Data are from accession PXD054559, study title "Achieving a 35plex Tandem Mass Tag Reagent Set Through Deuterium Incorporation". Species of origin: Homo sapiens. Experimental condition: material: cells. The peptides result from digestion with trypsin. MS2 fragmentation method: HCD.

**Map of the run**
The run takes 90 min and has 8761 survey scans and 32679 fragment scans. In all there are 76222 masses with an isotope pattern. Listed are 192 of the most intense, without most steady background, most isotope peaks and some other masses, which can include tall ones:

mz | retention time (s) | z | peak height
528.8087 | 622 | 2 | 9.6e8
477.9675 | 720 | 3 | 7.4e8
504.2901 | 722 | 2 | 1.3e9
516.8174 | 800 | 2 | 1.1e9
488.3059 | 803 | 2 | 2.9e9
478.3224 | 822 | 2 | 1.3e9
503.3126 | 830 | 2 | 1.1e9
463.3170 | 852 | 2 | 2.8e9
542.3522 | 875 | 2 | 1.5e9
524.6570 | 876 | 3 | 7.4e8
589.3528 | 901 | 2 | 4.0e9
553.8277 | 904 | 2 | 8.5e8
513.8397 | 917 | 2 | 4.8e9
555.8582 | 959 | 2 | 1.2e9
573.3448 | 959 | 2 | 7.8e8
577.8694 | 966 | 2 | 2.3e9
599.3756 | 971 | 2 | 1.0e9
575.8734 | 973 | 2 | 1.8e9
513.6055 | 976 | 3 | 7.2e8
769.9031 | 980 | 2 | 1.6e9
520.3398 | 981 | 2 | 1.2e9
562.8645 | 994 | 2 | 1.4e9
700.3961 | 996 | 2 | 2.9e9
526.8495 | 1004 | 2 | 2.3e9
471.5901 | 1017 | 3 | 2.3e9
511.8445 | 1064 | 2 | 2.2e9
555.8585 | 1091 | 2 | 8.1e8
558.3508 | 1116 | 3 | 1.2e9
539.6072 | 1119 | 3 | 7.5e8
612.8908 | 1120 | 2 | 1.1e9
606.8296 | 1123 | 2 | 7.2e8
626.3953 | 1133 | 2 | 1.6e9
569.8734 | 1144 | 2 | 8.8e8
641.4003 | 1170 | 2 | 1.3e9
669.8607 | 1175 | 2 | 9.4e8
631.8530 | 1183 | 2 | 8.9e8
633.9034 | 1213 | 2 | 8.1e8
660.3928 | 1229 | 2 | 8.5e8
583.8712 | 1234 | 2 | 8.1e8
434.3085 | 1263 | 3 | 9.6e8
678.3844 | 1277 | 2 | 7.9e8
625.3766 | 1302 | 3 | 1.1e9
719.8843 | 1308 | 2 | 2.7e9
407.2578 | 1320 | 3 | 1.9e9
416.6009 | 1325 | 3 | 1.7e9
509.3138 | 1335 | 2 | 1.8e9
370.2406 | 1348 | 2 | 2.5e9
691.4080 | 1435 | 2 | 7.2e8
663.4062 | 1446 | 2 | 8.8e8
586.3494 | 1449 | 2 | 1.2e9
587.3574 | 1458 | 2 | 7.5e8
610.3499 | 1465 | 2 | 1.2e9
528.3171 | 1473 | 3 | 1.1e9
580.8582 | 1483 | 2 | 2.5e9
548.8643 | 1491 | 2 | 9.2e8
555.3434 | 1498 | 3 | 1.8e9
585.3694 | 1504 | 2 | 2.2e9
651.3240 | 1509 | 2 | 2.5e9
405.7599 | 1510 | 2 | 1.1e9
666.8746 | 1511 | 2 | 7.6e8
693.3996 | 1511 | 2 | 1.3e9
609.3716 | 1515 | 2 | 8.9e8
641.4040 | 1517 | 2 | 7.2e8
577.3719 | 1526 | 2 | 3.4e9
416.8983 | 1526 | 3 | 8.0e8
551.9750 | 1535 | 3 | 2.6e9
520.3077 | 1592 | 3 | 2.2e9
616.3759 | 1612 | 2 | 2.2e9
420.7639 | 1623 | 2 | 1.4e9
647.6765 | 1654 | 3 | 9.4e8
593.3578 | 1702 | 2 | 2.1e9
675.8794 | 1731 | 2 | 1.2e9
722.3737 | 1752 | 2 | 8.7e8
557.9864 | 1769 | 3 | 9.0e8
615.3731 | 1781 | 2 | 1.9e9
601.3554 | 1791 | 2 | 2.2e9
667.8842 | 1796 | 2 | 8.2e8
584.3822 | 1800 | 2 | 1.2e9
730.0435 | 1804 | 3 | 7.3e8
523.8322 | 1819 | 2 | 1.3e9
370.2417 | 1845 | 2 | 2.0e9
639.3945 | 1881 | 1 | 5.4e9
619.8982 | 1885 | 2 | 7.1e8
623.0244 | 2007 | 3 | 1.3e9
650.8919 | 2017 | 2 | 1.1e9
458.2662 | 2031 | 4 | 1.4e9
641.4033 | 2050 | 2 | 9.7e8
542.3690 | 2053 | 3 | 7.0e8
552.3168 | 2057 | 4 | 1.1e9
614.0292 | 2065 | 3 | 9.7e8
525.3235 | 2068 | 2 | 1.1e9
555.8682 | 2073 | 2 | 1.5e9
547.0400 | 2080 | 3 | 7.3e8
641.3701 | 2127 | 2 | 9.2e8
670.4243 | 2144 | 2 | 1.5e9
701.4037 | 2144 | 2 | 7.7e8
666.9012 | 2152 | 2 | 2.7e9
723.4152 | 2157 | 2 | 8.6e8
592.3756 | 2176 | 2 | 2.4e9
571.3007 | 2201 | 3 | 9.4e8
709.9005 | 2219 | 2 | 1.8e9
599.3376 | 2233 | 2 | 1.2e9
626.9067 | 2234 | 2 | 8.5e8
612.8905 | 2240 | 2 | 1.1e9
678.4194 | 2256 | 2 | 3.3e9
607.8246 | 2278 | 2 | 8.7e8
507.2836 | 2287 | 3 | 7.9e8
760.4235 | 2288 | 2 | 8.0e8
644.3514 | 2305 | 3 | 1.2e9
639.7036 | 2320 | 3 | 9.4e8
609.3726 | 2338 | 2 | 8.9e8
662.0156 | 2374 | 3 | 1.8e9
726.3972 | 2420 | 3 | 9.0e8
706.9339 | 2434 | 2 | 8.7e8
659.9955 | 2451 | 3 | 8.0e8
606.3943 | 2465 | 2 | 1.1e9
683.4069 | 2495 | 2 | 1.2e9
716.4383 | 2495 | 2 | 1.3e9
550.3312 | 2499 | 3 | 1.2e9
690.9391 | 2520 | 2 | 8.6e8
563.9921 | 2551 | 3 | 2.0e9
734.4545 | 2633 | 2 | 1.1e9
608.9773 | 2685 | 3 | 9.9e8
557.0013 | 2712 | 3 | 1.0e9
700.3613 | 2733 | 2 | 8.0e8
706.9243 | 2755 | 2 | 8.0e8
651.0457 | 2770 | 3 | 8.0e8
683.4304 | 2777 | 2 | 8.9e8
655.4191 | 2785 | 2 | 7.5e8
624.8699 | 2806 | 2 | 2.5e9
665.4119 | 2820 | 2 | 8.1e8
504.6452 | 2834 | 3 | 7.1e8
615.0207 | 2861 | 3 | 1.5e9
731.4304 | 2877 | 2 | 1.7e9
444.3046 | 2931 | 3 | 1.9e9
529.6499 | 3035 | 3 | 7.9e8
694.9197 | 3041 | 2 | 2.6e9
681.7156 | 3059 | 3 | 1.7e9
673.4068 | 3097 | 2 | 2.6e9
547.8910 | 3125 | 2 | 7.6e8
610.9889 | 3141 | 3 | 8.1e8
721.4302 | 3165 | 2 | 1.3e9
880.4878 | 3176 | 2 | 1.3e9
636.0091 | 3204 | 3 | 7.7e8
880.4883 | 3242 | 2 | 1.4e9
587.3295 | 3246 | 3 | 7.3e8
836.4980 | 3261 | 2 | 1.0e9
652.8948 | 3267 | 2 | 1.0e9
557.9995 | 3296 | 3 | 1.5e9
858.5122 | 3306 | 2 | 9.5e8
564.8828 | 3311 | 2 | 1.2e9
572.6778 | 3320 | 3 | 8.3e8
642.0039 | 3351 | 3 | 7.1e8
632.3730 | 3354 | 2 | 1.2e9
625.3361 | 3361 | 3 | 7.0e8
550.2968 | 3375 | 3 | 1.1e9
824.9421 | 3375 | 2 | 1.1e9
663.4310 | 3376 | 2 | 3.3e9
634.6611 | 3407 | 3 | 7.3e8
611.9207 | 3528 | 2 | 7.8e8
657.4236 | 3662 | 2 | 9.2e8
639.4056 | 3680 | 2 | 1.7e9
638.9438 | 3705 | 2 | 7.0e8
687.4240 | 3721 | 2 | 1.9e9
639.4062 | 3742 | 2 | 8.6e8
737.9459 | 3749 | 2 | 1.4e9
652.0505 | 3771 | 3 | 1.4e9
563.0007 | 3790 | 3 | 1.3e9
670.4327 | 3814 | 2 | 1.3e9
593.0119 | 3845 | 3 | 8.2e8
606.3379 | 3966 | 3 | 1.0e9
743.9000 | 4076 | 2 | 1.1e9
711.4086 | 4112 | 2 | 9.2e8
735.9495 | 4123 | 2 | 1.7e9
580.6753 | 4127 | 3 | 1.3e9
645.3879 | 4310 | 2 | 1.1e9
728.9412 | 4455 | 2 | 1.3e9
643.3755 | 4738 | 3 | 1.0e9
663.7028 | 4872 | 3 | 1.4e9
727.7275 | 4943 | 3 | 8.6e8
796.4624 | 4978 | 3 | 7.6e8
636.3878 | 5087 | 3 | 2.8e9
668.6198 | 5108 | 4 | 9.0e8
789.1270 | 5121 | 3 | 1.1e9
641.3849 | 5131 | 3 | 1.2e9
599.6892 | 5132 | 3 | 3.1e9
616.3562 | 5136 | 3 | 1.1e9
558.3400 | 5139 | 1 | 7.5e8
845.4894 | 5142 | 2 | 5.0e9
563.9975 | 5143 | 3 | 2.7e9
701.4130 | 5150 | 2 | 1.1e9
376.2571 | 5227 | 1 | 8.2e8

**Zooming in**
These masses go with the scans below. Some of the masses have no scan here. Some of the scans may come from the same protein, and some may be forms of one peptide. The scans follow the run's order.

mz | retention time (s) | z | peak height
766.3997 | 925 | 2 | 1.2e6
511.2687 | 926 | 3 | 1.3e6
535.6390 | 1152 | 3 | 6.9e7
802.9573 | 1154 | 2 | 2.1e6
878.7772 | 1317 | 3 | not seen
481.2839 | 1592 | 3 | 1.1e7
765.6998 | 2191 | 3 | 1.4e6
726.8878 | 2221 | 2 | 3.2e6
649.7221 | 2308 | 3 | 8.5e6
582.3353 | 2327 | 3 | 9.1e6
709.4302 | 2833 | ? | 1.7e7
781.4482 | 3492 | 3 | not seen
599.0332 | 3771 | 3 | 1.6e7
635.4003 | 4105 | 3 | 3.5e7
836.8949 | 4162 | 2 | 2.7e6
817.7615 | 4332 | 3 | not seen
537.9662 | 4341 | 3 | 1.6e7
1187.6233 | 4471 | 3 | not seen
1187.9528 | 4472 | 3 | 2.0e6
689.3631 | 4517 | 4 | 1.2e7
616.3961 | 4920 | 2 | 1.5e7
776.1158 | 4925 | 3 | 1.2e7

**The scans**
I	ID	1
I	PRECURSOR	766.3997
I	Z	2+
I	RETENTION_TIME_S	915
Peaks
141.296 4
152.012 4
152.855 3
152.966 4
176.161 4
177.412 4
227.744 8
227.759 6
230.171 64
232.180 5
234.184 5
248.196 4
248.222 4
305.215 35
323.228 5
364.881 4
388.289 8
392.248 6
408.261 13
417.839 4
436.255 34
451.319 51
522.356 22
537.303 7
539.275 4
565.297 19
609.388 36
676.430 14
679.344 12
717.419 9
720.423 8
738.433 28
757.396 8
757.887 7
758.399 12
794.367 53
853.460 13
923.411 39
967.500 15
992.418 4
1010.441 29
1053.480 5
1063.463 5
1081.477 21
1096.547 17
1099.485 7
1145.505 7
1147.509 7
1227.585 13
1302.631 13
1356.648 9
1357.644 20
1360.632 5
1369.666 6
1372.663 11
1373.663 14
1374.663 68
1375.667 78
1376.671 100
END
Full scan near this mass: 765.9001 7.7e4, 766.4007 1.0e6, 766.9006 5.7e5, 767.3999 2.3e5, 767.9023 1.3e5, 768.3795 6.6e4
Call: (tmtpro)-MENDESAK(tmtpro), probability 99%
Source protein: Myelin expression factor 2 (MYEF2, Q9P2K5)
Fragment annotation: intact tag = 305.22, a(1) = 408.26, b(1) = 436.26, y(1) = 451.32, y(2) = 522.36, a(2) = 537.30, b(2) = 565.30, y(3) = 609.39, b(3) = 679.34, y(4)-H2O = 720.42, y(4) = 738.43, prec-H2O^2 = 757.40, prec-NH3^2 = 757.89, b(4) = 794.37, y(5) = 853.46, b(5) = 923.41, y(6) = 967.50, b(6) = 1010.44, a(7) = 1053.48, b(7)-H2O = 1063.46, b(7) = 1081.48, y(7) = 1096.55

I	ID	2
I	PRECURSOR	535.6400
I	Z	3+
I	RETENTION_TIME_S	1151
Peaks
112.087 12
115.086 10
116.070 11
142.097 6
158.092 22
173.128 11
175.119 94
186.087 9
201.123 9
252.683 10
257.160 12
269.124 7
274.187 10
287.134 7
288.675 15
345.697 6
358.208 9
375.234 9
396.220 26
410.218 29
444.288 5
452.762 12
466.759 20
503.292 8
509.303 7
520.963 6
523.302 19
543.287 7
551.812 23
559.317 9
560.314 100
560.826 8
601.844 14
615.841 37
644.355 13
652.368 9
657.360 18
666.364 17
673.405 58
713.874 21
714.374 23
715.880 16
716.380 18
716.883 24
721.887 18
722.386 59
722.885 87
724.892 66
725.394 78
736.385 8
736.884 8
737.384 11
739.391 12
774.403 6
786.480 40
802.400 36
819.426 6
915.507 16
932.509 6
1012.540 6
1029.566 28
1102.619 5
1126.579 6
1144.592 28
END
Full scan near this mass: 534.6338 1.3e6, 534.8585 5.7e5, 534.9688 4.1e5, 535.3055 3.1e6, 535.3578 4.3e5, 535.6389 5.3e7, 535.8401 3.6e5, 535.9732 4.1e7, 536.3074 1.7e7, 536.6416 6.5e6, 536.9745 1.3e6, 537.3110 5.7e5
Call: (tmtpro)-RDNELIGQTVR, probability 99%
Source protein: Transcription elongation factor SPT5 (SUPT5H, O00267)
Fragment annotation: immonium R-NH3 = 112.09, y(1)-NH3 = 158.09, int. TV-CO = 173.13, y(1) = 175.12, int. GQ = 186.09, int. TV = 201.12, y(2)-NH3 = 257.16, int. GQT-H2O = 269.12, y(2) = 274.19, int. GQT = 287.13, b(2)^2 = 288.68, b(3)^2 = 345.70, y(3)-NH3 = 358.21, y(3) = 375.23, b(4)^2 = 410.22, b(5)^2 = 466.76, y(4) = 503.29, b(6)^2 = 523.30, y(5)-NH3 = 543.29, b(7)^2 = 551.81, b(2)-NH3 = 559.32, y(5) = 560.31, b(8)^2 = 615.84, b(9)-H2O^2 = 657.36, b(9)^2 = 666.36, y(7) = 786.48, b(4)-NH3 = 802.40, b(4) = 819.43, b(5) = 932.51, y(9)-NH3 = 1012.54, y(9) = 1029.57, b(7) = 1102.62, y(10)-H2O = 1126.58, y(10) = 1144.59

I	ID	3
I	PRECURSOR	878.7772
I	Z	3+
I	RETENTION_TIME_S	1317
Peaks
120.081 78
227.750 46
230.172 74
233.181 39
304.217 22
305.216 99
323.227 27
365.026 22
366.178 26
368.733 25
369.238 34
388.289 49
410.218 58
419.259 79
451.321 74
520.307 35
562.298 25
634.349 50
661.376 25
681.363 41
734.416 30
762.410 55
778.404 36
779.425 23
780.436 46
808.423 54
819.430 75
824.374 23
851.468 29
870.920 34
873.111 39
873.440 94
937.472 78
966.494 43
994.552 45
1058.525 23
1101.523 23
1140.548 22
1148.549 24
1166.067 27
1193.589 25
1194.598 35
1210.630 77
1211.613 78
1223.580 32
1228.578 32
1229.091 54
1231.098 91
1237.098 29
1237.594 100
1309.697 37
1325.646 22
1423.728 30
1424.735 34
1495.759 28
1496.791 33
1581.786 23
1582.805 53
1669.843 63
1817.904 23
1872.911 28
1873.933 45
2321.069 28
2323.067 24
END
Call: (tmtpro)-NTNQGFSSANVSEEEERK(tmtpro), probability 99%
Source protein: Uncharacterized protein C19orf44 (C19orf44, Q9H6X5)
Fragment annotation: immonium F = 120.08, y(2)^2 = 304.22, intact tag = 305.22, y(3)^2 = 368.73, b(1) = 419.26, y(1) = 451.32, b(2) = 520.31, y(6)^2 = 562.30, b(3) = 634.35, a(4) = 734.42, b(4) = 762.41, b(5) = 819.43, prec-NH3^3 = 873.11, prec-NH3^3+i = 873.44, b(6) = 966.49, y(5) = 994.55, b(8) = 1140.55, b(9)-H2O = 1193.59, b(9)-H2O+i = 1194.60, y(7) = 1210.63, b(9) = 1211.61, y(8) = 1309.70, b(10) = 1325.65, y(9) = 1423.73, b(11) = 1424.74, y(11) = 1581.79, y(14) = 1872.91

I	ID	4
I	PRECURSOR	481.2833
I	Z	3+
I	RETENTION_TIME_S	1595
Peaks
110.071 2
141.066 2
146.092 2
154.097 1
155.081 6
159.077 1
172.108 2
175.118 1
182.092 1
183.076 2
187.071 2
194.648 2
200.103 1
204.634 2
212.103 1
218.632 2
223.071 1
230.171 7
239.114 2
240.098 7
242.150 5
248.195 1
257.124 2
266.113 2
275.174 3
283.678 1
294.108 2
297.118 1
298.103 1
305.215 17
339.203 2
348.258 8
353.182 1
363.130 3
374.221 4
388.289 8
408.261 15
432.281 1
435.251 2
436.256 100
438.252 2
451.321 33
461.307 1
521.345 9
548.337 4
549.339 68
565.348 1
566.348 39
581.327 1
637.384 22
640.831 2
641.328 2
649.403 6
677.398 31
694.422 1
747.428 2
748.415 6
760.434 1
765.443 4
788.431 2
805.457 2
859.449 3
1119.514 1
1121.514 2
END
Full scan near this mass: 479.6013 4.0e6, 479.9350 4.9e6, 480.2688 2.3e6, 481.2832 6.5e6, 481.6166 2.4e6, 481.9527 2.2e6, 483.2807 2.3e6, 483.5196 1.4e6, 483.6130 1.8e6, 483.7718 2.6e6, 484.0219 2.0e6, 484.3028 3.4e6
Call: (tmtpro)-RDTAGWK(tmtpro), probability 35%; none of these, probability 65%
Source protein: StAR-related lipid transfer protein 5 (STARD5, Q9NSY2), if the peptide is right
Fragment annotation: intact tag = 305.22, b(3)^2 = 339.20, y(1) = 451.32, b(1) = 461.31, a(2) = 548.34, a(3) = 649.40, b(3) = 677.40, y(3) = 694.42, b(4) = 748.42, y(4) = 765.44, b(5)-NH3 = 788.43, b(5) = 805.46

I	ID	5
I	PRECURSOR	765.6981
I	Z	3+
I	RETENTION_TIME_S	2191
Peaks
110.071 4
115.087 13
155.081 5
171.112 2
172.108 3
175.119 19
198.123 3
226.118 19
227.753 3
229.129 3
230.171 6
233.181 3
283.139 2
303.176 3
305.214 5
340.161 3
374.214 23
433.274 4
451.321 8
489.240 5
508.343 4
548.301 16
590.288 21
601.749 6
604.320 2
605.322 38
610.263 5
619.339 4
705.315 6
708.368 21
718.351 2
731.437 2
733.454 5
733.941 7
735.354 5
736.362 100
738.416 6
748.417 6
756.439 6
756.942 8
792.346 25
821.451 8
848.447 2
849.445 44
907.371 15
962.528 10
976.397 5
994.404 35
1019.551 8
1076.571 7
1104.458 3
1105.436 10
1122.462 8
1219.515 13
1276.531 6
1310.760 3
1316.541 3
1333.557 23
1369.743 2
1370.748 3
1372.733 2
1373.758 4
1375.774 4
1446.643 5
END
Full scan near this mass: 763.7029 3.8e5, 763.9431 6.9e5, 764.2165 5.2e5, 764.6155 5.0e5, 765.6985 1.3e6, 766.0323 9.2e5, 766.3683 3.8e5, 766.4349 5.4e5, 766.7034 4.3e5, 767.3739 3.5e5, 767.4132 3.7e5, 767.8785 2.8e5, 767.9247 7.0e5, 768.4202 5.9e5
Call: (tmtpro)-GADGMILGGPQSDSDTDAQR, probability 99%
Source protein: ATPase family gene 2 protein homolog A (AFG2A, Q8NB90)
Fragment annotation: int. GP = 155.08, int. LG = 171.11, y(1) = 175.12, int. PQ-CO = 198.12, int. PQ = 226.12, int. GPQ = 283.14, y(2) = 303.18, intact tag = 305.21, int. GGPQ = 340.16, y(3) = 374.21, b(2) = 433.27, y(4) = 489.24, b(3) = 548.30, y(5) = 590.29, y(11)-NH3^2 = 601.75, b(4) = 605.32, y(11)^2 = 610.26, y(6) = 705.32, a(5) = 708.37, b(5)-H2O = 718.35, b(5) = 736.36, y(7) = 792.35, a(6) = 821.45, b(6) = 849.45, y(8) = 907.37, b(7) = 962.53, y(9)-H2O = 976.40, y(9) = 994.40, b(8) = 1019.55, b(9) = 1076.57, y(10)-H2O = 1104.46, y(10)-NH3 = 1105.44, y(10) = 1122.46, y(11) = 1219.52, y(12) = 1276.53, y(13)-NH3 = 1316.54, y(13) = 1333.56, y(14) = 1446.64

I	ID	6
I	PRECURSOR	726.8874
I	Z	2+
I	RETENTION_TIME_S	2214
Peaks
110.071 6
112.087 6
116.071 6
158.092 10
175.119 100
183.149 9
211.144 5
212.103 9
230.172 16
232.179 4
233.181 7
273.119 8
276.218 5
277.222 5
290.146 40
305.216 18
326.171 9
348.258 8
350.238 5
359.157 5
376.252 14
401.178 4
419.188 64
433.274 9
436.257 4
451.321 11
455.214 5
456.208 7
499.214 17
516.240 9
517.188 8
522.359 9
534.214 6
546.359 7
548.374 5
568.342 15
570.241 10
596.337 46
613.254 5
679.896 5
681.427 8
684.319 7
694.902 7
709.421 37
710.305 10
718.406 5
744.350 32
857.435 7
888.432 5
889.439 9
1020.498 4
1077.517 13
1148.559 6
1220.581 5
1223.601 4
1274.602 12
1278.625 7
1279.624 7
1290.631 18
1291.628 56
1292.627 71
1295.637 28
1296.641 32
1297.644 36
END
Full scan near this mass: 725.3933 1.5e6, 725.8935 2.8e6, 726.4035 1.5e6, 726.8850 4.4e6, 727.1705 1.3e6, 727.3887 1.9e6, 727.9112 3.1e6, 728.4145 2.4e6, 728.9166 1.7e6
Call: (tmtpro)-AGYIPIDEDR, probability 99%
Source protein: Beta-sarcoglycan (SGCB, Q16585)
Fragment annotation: immonium R-NH3 = 112.09, y(1)-NH3 = 158.09, y(1) = 175.12, int. IP-CO = 183.15, int. IP = 211.14, y(2)-NH3 = 273.12, y(2) = 290.15, intact tag = 305.22, int. PID = 326.17, a(1) = 348.26, b(1) = 376.25, y(3)-H2O = 401.18, y(3) = 419.19, b(2) = 433.27, int. PIDE = 455.21, y(4)-NH3 = 517.19, y(4) = 534.21, a(3) = 568.34, int. PIDED = 570.24, b(3) = 596.34, a(4) = 681.43, b(4) = 709.42, y(6) = 744.35, y(7) = 857.44, y(8) = 1020.50, y(9) = 1077.52

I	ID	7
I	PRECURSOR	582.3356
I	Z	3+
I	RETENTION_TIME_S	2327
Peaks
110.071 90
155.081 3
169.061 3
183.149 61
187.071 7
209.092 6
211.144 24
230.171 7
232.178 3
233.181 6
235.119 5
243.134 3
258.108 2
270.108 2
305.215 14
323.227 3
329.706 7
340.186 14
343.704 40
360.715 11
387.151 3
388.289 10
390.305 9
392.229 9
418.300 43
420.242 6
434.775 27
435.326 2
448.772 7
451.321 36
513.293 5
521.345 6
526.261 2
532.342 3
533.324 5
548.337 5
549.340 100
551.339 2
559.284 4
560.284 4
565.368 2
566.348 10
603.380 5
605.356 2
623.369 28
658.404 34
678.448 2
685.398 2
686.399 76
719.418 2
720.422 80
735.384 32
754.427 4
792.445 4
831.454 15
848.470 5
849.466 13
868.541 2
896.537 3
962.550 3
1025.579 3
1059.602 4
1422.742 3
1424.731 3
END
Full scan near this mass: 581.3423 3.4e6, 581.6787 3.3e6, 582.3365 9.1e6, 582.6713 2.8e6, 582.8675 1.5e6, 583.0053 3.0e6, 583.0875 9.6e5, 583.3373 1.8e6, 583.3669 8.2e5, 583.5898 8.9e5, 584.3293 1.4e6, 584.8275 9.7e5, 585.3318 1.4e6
Call: (tmtpro)-LMHPIEPGDK(tmtpro), probability 99%
Source protein: Differentially expressed in FDCP 6 homolog (DEF6, Q9H4E7)
Fragment annotation: immonium H = 110.07, int. PG = 155.08, int. PI-CO = 183.15, int. PI = 211.14, int. HP = 235.12, int. IE = 243.13, int. PGD = 270.11, intact tag = 305.22, int. PIE = 340.19, b(3)^2 = 343.70, y(4)^2 = 360.72, a(1) = 390.31, b(4)^2 = 392.23, b(1) = 418.30, b(5)^2 = 448.77, y(1) = 451.32, b(6)^2 = 513.29, a(2) = 521.35, y(2)-H2O = 548.34, b(2) = 549.34, y(2) = 566.35, y(3)-H2O = 605.36, y(3) = 623.37, a(3) = 658.40, b(3) = 686.40, y(4) = 720.42, y(5)-H2O = 831.45, y(5) = 849.47, a(5) = 868.54, b(5) = 896.54, y(6) = 962.55, b(6) = 1025.58, y(7) = 1059.60

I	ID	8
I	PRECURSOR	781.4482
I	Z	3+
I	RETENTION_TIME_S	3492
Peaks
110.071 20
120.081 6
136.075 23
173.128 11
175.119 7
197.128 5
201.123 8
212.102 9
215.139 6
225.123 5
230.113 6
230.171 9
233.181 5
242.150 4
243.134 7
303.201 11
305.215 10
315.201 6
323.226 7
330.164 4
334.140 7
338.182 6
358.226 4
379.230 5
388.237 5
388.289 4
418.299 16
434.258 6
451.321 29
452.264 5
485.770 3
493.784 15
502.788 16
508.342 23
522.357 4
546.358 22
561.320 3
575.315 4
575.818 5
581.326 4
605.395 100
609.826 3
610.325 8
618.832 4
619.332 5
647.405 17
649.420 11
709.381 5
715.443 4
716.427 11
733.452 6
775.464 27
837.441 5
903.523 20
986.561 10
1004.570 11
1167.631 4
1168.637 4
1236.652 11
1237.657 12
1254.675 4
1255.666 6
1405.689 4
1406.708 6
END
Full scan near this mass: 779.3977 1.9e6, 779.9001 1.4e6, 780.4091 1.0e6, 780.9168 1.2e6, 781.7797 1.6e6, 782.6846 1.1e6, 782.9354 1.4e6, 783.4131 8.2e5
Call: (tmtpro)-LQTQQTYSIELQPGK(tmtpro), probability 99%
Source protein: Beta-mannosidase (MANBA, O00462)
Fragment annotation: immonium Y = 136.08, int. SI-CO = 173.13, int. SI = 201.12, int. QT-H2O = 212.10, int. IE-CO = 215.14, int. IE-H2O = 225.12, int. QT = 230.11, int. LQ = 242.15, int. IE = 243.13, y(3)^2 = 303.20, intact tag = 305.22, int. SIE = 330.16, b(1) = 418.30, y(1) = 451.32, y(2) = 508.34, b(2) = 546.36, y(3) = 605.40, b(3) = 647.41, y(4)-H2O = 715.44, y(4)-NH3 = 716.43, y(4) = 733.45, b(4) = 775.46, b(5) = 903.52, b(6)-H2O = 986.56, b(6) = 1004.57, b(7) = 1167.63, b(7)+i = 1168.64, b(8)-H2O = 1236.65, b(8)-H2O+i = 1237.66, b(8) = 1254.68

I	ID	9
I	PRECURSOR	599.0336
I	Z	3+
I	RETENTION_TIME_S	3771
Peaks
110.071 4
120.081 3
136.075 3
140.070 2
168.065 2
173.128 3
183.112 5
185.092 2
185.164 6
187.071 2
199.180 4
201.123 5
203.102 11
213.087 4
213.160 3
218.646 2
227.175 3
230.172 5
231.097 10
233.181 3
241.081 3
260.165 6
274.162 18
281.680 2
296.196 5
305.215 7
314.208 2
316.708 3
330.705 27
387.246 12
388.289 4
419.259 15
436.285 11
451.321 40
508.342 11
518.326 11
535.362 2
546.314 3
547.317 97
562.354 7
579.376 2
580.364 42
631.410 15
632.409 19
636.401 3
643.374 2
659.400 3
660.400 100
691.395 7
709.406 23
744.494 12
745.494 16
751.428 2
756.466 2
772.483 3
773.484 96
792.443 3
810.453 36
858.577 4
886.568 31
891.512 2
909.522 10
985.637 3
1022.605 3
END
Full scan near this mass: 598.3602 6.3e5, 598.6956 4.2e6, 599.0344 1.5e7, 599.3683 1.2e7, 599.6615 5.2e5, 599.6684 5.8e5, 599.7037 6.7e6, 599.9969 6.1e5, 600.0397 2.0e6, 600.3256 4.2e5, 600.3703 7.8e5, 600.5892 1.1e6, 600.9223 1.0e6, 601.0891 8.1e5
Call: (tmtpro)-NQLLLVTEEK(tmtpro), probability 99%
Source protein: MORC family CW-type zinc finger protein 3 (MORC3, Q14149)
Fragment annotation: int. VT-CO = 173.13, int. VT-H2O = 183.11, int. LV-CO = 185.16, int. LL-CO = 199.18, int. VT = 201.12, int. TE-CO = 203.10, int. TE-H2O = 213.09, int. LV = 213.16, int. LL = 227.18, int. TE = 231.10, y(2)-H2O^2 = 281.68, int. LVT-H2O = 296.20, intact tag = 305.22, int. LVT = 314.21, b(1) = 419.26, y(1) = 451.32, b(2) = 547.32, y(2)-H2O = 562.35, y(2) = 580.36, a(3) = 632.41, b(3)-NH3 = 643.37, b(3) = 660.40, y(3)-H2O = 691.40, y(3) = 709.41, a(4) = 745.49, b(4) = 773.48, y(4)-H2O = 792.44, y(4) = 810.45, a(5) = 858.58, b(5) = 886.57, y(5)-H2O = 891.51, y(5) = 909.52, b(6) = 985.64, y(6) = 1022.61

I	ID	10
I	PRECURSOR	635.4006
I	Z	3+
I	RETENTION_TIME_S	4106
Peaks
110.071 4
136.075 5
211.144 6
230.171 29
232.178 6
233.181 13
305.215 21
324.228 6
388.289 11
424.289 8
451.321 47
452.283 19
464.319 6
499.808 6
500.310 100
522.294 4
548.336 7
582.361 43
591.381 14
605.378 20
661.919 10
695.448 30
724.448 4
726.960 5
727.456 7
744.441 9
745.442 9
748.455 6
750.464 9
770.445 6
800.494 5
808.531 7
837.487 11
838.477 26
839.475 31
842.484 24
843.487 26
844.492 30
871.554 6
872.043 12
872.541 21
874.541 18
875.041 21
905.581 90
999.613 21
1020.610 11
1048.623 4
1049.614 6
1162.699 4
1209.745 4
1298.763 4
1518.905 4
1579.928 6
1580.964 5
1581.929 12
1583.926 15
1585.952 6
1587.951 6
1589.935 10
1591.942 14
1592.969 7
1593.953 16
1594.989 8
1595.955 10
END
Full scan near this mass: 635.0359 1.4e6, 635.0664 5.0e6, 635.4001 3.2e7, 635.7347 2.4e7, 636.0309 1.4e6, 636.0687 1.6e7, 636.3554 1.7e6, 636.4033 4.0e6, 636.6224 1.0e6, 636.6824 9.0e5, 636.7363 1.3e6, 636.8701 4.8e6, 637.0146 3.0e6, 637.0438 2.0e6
Call: (tmtpro)-FK(tmtpro)DPLLMK(tmtpro), probability 99%
Source protein: Kinesin-associated protein 3 (KIFAP3, Q92845)
Fragment annotation: int. PL = 211.14, intact tag = 305.22, int. PLL = 324.23, a(1) = 424.29, y(1) = 451.32, b(1) = 452.28, b(3)^2 = 500.31, int. K(tmtpro)D = 548.34, y(2) = 582.36, b(5)^2 = 605.38, b(6)^2 = 661.92, y(3) = 695.45, y(7)^2 = 726.96, y(7)^2+i = 727.46, y(4) = 808.53, y(5) = 905.58, b(3) = 999.61, y(6) = 1020.61, b(5) = 1209.75

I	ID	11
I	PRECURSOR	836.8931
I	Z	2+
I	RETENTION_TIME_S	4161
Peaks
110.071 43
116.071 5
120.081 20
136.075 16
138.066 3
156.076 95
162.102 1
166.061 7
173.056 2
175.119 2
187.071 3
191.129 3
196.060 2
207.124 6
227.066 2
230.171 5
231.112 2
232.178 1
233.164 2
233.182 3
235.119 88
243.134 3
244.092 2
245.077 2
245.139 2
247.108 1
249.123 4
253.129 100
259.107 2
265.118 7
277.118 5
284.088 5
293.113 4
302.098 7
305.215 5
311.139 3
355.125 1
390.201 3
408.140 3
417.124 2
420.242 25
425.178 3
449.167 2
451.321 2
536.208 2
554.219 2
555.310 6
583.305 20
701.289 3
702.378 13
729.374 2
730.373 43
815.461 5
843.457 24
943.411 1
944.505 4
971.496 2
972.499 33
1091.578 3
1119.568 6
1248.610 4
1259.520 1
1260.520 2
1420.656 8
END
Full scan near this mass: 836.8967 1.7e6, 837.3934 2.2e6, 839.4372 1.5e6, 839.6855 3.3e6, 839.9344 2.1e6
Call: (tmtpro)-DYFLEFEGDPH, probability 99%
Source protein: Guanine nucleotide-binding protein subunit alpha-13 (GNA13, Q14344)
Fragment annotation: immonium H = 110.07, immonium F = 120.08, immonium Y = 136.08, y(1)-H2O = 138.07, y(1) = 156.08, int. GD = 173.06, int. EG = 187.07, y(2)-H2O = 235.12, int. LE = 243.13, int. EF-CO = 249.12, y(2) = 253.13, int. EF-H2O = 259.11, int. EF = 277.12, int. EGD-H2O = 284.09, int. EGD = 302.10, intact tag = 305.22, int. YF = 311.14, int. FLE = 390.20, b(1) = 420.24, y(4) = 425.18, int. FEGD = 449.17, y(5)-H2O = 536.21, y(5) = 554.22, a(2) = 555.31, b(2) = 583.31, y(6) = 701.29, a(3) = 702.38, b(3) = 730.37, a(4) = 815.46, b(4) = 843.46, y(8) = 943.41, a(5) = 944.51, b(5) = 972.50, a(6) = 1091.58, b(6) = 1119.57, b(7) = 1248.61, b(9) = 1420.66

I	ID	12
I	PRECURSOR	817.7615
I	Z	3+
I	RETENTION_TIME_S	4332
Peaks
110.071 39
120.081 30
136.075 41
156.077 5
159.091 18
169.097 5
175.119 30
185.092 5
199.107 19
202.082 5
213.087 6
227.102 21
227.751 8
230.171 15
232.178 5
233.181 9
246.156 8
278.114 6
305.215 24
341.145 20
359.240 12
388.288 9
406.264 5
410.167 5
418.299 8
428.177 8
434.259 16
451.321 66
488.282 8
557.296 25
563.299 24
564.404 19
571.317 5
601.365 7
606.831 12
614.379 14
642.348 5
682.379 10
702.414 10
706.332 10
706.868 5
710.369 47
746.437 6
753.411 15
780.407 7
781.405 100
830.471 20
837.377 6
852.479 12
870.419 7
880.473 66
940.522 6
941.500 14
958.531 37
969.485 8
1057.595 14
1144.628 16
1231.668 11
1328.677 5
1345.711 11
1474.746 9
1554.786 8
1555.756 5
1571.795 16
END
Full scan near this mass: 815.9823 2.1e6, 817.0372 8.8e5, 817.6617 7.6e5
Call: (tmtpro)-EEFAVPENSSVQQTLELAR, probability 99%
Source protein: Isoform 3 of Ubiquilin-1 (UBQLN1, Q9UMX0-3)
Fragment annotation: immonium F = 120.08, y(1) = 175.12, int. PE-CO = 199.11, int. NS = 202.08, int. PE = 227.10, y(2) = 246.16, intact tag = 305.22, int. PEN = 341.15, y(3) = 359.24, a(1) = 406.26, int. PENS = 428.18, b(1) = 434.26, y(4) = 488.28, b(2) = 563.30, y(5) = 601.37, a(3) = 682.38, y(6) = 702.41, b(3) = 710.37, a(4) = 753.41, b(4) = 781.41, y(7) = 830.47, a(5) = 852.48, b(5) = 880.47, y(8)-H2O = 940.52, y(8)-NH3 = 941.50, y(8) = 958.53, y(9) = 1057.60, y(10) = 1144.63, y(11) = 1231.67, y(12)-NH3 = 1328.68, y(12) = 1345.71, y(13) = 1474.75, y(14)-NH3 = 1554.79, y(14) = 1571.80

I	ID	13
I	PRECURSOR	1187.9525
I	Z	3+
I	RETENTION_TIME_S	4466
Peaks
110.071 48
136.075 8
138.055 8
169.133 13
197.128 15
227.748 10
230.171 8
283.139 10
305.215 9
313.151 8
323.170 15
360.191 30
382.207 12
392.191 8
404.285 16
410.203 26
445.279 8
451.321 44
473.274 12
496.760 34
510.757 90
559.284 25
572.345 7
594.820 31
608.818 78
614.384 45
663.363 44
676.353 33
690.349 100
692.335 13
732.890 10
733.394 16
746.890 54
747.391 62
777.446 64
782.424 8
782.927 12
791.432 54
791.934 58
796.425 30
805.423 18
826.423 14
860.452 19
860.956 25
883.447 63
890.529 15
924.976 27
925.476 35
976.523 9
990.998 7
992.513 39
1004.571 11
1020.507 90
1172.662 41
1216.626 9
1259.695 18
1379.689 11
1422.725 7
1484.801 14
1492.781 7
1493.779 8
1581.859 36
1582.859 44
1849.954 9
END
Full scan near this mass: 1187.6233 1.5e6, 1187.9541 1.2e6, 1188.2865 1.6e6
Call: (tmtpro)-VSGDYGHPVYIVQEMPPQSPANIYYK(tmtpro) as its M+1 isotope, probability 99%
Source protein: Ephrin-B1 (EFNB1, P98172) (or a close relative)
Fragment annotation: immonium H = 110.07, immonium Y = 136.08, int. PV-CO = 169.13, int. PV = 197.13, int. PAN = 283.14, intact tag = 305.22, int. PQS = 313.15, int. PPQ = 323.17, int. PVY = 360.19, b(1) = 404.29, int. PPQS = 410.20, y(1) = 451.32, int. PVYI = 473.27, b(7)^2 = 510.76, b(8)^2 = 559.28, int. PVYIV = 572.35, b(9)^2 = 608.82, y(2) = 614.38, b(4) = 663.36, b(10)^2 = 690.35, b(11)^2 = 746.89, b(11)^2+i = 747.39, y(3) = 777.45, y(11)-H2O^2 = 782.42, y(11)-NH3^2 = 782.93, y(11)^2 = 791.43, y(11)^2+i = 791.93, b(12)^2 = 796.43, b(5) = 826.42, b(13)^2 = 860.45, b(13)^2+i = 860.96, b(6) = 883.45, y(4) = 890.53, b(14)^2 = 924.98, b(14)^2+i = 925.48, a(7) = 992.51, y(5) = 1004.57, b(7) = 1020.51, y(7) = 1172.66, b(9) = 1216.63, y(8) = 1259.70, b(10) = 1379.69, y(10) = 1484.80, b(11) = 1492.78, b(11)+i = 1493.78, y(11) = 1581.86, y(11)+i = 1582.86

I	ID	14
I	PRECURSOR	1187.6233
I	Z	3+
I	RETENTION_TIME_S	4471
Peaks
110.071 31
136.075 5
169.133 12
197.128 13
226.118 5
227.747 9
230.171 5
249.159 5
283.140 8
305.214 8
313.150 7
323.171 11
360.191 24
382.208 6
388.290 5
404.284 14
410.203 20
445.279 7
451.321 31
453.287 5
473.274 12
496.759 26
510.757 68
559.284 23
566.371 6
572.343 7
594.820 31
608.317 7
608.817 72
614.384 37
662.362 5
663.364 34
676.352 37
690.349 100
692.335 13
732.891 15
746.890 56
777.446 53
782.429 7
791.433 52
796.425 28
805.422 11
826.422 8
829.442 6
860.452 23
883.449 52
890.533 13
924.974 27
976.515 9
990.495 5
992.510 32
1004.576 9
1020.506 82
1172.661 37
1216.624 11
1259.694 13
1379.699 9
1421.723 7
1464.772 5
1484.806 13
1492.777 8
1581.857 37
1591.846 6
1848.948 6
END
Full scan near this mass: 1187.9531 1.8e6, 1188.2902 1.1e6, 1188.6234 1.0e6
Call: (tmtpro)-VSGDYGHPVYIVQEMPPQSPANIYYK(tmtpro), probability 99%
Source protein: Ephrin-B1 (EFNB1, P98172) (or a close relative)
Fragment annotation: immonium H = 110.07, immonium Y = 136.08, int. PV-CO = 169.13, int. PV = 197.13, int. PQ = 226.12, int. PAN = 283.14, intact tag = 305.21, int. PQS = 313.15, int. PPQ = 323.17, int. PVY = 360.19, b(1) = 404.28, int. PPQS = 410.20, y(1) = 451.32, int. PVYI = 473.27, b(7)^2 = 510.76, b(8)^2 = 559.28, int. PVYIV = 572.34, b(9)^2 = 608.82, y(2) = 614.38, b(4) = 663.36, b(10)^2 = 690.35, b(11)^2 = 746.89, y(3) = 777.45, y(11)-H2O^2 = 782.43, y(11)^2 = 791.43, b(12)^2 = 796.43, b(5) = 826.42, b(13)^2 = 860.45, b(6) = 883.45, y(4) = 890.53, b(14)^2 = 924.97, b(15)^2 = 990.50, a(7) = 992.51, y(5) = 1004.58, b(7) = 1020.51, y(7) = 1172.66, b(9) = 1216.62, y(8) = 1259.69, b(10) = 1379.70, a(11) = 1464.77, y(10) = 1484.81, b(11) = 1492.78, y(11) = 1581.86, b(12) = 1591.85, b(14) = 1848.95

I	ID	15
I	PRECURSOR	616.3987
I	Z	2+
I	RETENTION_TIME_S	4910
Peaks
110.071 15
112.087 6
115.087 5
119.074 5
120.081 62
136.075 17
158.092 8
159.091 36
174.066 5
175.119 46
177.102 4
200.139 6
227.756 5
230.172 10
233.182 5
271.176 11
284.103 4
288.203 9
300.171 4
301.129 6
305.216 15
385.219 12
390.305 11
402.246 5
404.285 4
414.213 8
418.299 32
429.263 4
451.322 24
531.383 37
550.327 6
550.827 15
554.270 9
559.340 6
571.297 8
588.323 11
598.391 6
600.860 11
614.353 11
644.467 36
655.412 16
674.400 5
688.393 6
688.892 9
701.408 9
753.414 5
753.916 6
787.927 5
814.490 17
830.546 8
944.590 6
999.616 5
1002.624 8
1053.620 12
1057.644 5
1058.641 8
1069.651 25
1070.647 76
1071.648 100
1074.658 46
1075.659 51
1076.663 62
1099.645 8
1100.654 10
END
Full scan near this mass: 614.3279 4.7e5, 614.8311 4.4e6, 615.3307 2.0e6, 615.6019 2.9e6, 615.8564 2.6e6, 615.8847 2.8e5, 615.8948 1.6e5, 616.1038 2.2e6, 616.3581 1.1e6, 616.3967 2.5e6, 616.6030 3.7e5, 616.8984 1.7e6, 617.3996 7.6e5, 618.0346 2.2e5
Call: (tmtpro)-IIIWNLR, probability 99%
Source protein: MORC family CW-type zinc finger protein 3 (MORC3, Q14149)
Fragment annotation: immonium R-NH3 = 112.09, y(1)-NH3 = 158.09, immonium W = 159.09, y(1) = 175.12, y(2)-NH3 = 271.18, y(2) = 288.20, intact tag = 305.22, y(3)-NH3 = 385.22, a(1) = 390.31, y(3) = 402.25, int. IWN = 414.21, b(1) = 418.30, b(2) = 531.38, y(4)-NH3 = 571.30, y(4) = 588.32, b(3) = 644.47, y(5) = 701.41, y(6) = 814.49, b(4) = 830.55, b(5) = 944.59

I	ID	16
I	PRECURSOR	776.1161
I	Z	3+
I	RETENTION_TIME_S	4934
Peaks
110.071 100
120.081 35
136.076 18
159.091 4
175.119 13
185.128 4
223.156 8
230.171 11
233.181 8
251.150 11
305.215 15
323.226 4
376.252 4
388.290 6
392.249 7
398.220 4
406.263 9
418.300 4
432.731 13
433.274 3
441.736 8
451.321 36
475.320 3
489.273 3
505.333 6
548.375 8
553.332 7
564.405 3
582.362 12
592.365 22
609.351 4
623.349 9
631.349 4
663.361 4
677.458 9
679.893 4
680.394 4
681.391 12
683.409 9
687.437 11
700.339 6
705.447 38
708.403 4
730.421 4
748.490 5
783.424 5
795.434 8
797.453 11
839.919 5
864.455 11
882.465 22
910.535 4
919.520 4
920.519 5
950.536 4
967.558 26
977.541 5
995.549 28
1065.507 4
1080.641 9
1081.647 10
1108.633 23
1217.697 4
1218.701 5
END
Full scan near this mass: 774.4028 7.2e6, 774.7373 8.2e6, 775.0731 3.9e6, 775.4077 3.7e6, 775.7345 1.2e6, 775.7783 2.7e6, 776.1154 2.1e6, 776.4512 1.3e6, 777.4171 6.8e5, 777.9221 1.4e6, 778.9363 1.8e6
Call: (tmtpro)-TFQNSLIHLGLNTMK(tmtpro) as its M+1 isotope, probability 99%
Source protein: ATPase family gene 2 protein homolog A (AFG2A, Q8NB90)
Fragment annotation: immonium H = 110.07, immonium F = 120.08, int. IH-CO = 223.16, int. IH = 251.15, intact tag = 305.22, b(1) = 406.26, y(1) = 451.32, b(2) = 553.33, y(2) = 582.36, y(8)^2 = 609.35, b(8)^2 = 623.35, b(9)^2 = 679.89, b(9)^2+i = 680.39, b(3) = 681.39, y(3) = 683.41, b(10)^2 = 708.40, b(4) = 795.43, y(4) = 797.45, b(5)-H2O = 864.46, b(5) = 882.47, y(5) = 910.54, y(6)-NH3 = 950.54, y(6) = 967.56, b(6)-H2O = 977.54, b(6) = 995.55, y(7) = 1080.64, y(7)+i = 1081.65, b(7) = 1108.63, y(8) = 1217.70, y(8)+i = 1218.70

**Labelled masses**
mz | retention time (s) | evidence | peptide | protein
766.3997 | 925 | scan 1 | (tmtpro)-MENDESAK(tmtpro) | MYEF2
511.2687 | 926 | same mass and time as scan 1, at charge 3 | (tmtpro)-MENDESAK(tmtpro) | MYEF2
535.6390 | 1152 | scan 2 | (tmtpro)-RDNELIGQTVR | SUPT5H
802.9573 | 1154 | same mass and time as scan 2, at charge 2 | (tmtpro)-RDNELIGQTVR | SUPT5H
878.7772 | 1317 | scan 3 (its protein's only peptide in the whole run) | (tmtpro)-NTNQGFSSANVSEEEERK(tmtpro) | C19orf44 (rests on one peptide)
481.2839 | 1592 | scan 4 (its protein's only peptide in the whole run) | (tmtpro)-RDTAGWK(tmtpro) (only a guess) | STARD5, if the peptide is right (rests on one peptide)
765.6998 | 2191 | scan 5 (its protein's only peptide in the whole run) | (tmtpro)-GADGMILGGPQSDSDTDAQR | AFG2A (rests on one peptide)
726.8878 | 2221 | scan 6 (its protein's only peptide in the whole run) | (tmtpro)-AGYIPIDEDR | SGCB (rests on one peptide)
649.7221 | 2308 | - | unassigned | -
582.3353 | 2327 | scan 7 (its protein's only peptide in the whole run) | (tmtpro)-LMHPIEPGDK(tmtpro) | DEF6 (rests on one peptide)
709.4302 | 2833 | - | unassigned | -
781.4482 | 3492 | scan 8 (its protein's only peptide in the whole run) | (tmtpro)-LQTQQTYSIELQPGK(tmtpro) | MANBA (rests on one peptide)
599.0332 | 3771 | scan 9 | (tmtpro)-NQLLLVTEEK(tmtpro) | MORC3
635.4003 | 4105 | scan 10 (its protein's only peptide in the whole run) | (tmtpro)-FK(tmtpro)DPLLMK(tmtpro) | KIFAP3 (rests on one peptide)
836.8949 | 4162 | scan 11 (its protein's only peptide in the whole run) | (tmtpro)-DYFLEFEGDPH | GNA13 (rests on one peptide)
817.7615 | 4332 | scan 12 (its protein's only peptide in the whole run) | (tmtpro)-EEFAVPENSSVQQTLELAR | UBQLN1 (rests on one peptide)
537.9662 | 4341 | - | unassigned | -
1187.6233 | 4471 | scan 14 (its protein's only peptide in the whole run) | (tmtpro)-VSGDYGHPVYIVQEMPPQSPANIYYK(tmtpro) | EFNB1 (or a close relative) (rests on one peptide)
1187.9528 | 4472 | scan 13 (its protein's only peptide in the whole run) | (tmtpro)-VSGDYGHPVYIVQEMPPQSPANIYYK(tmtpro) as its M+1 isotope | EFNB1 (or a close relative) (rests on one peptide)
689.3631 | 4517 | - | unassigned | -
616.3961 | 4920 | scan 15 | (tmtpro)-IIIWNLR | MORC3
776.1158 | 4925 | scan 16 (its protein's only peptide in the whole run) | (tmtpro)-TFQNSLIHLGLNTMK(tmtpro) as its M+1 isotope | AFG2A (rests on one peptide)

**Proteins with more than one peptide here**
- Scans 5 and 16: 2 peptides of ATPase family gene 2 protein homolog A (AFG2A, Q8NB90). These scans cover residues 62-76 and 197-216 of its 893 residues.
- Scans 9 and 15: 2 peptides of MORC family CW-type zinc finger protein 3 (MORC3, Q14149). These scans cover residues 196-202 and 701-710 of its 939 residues.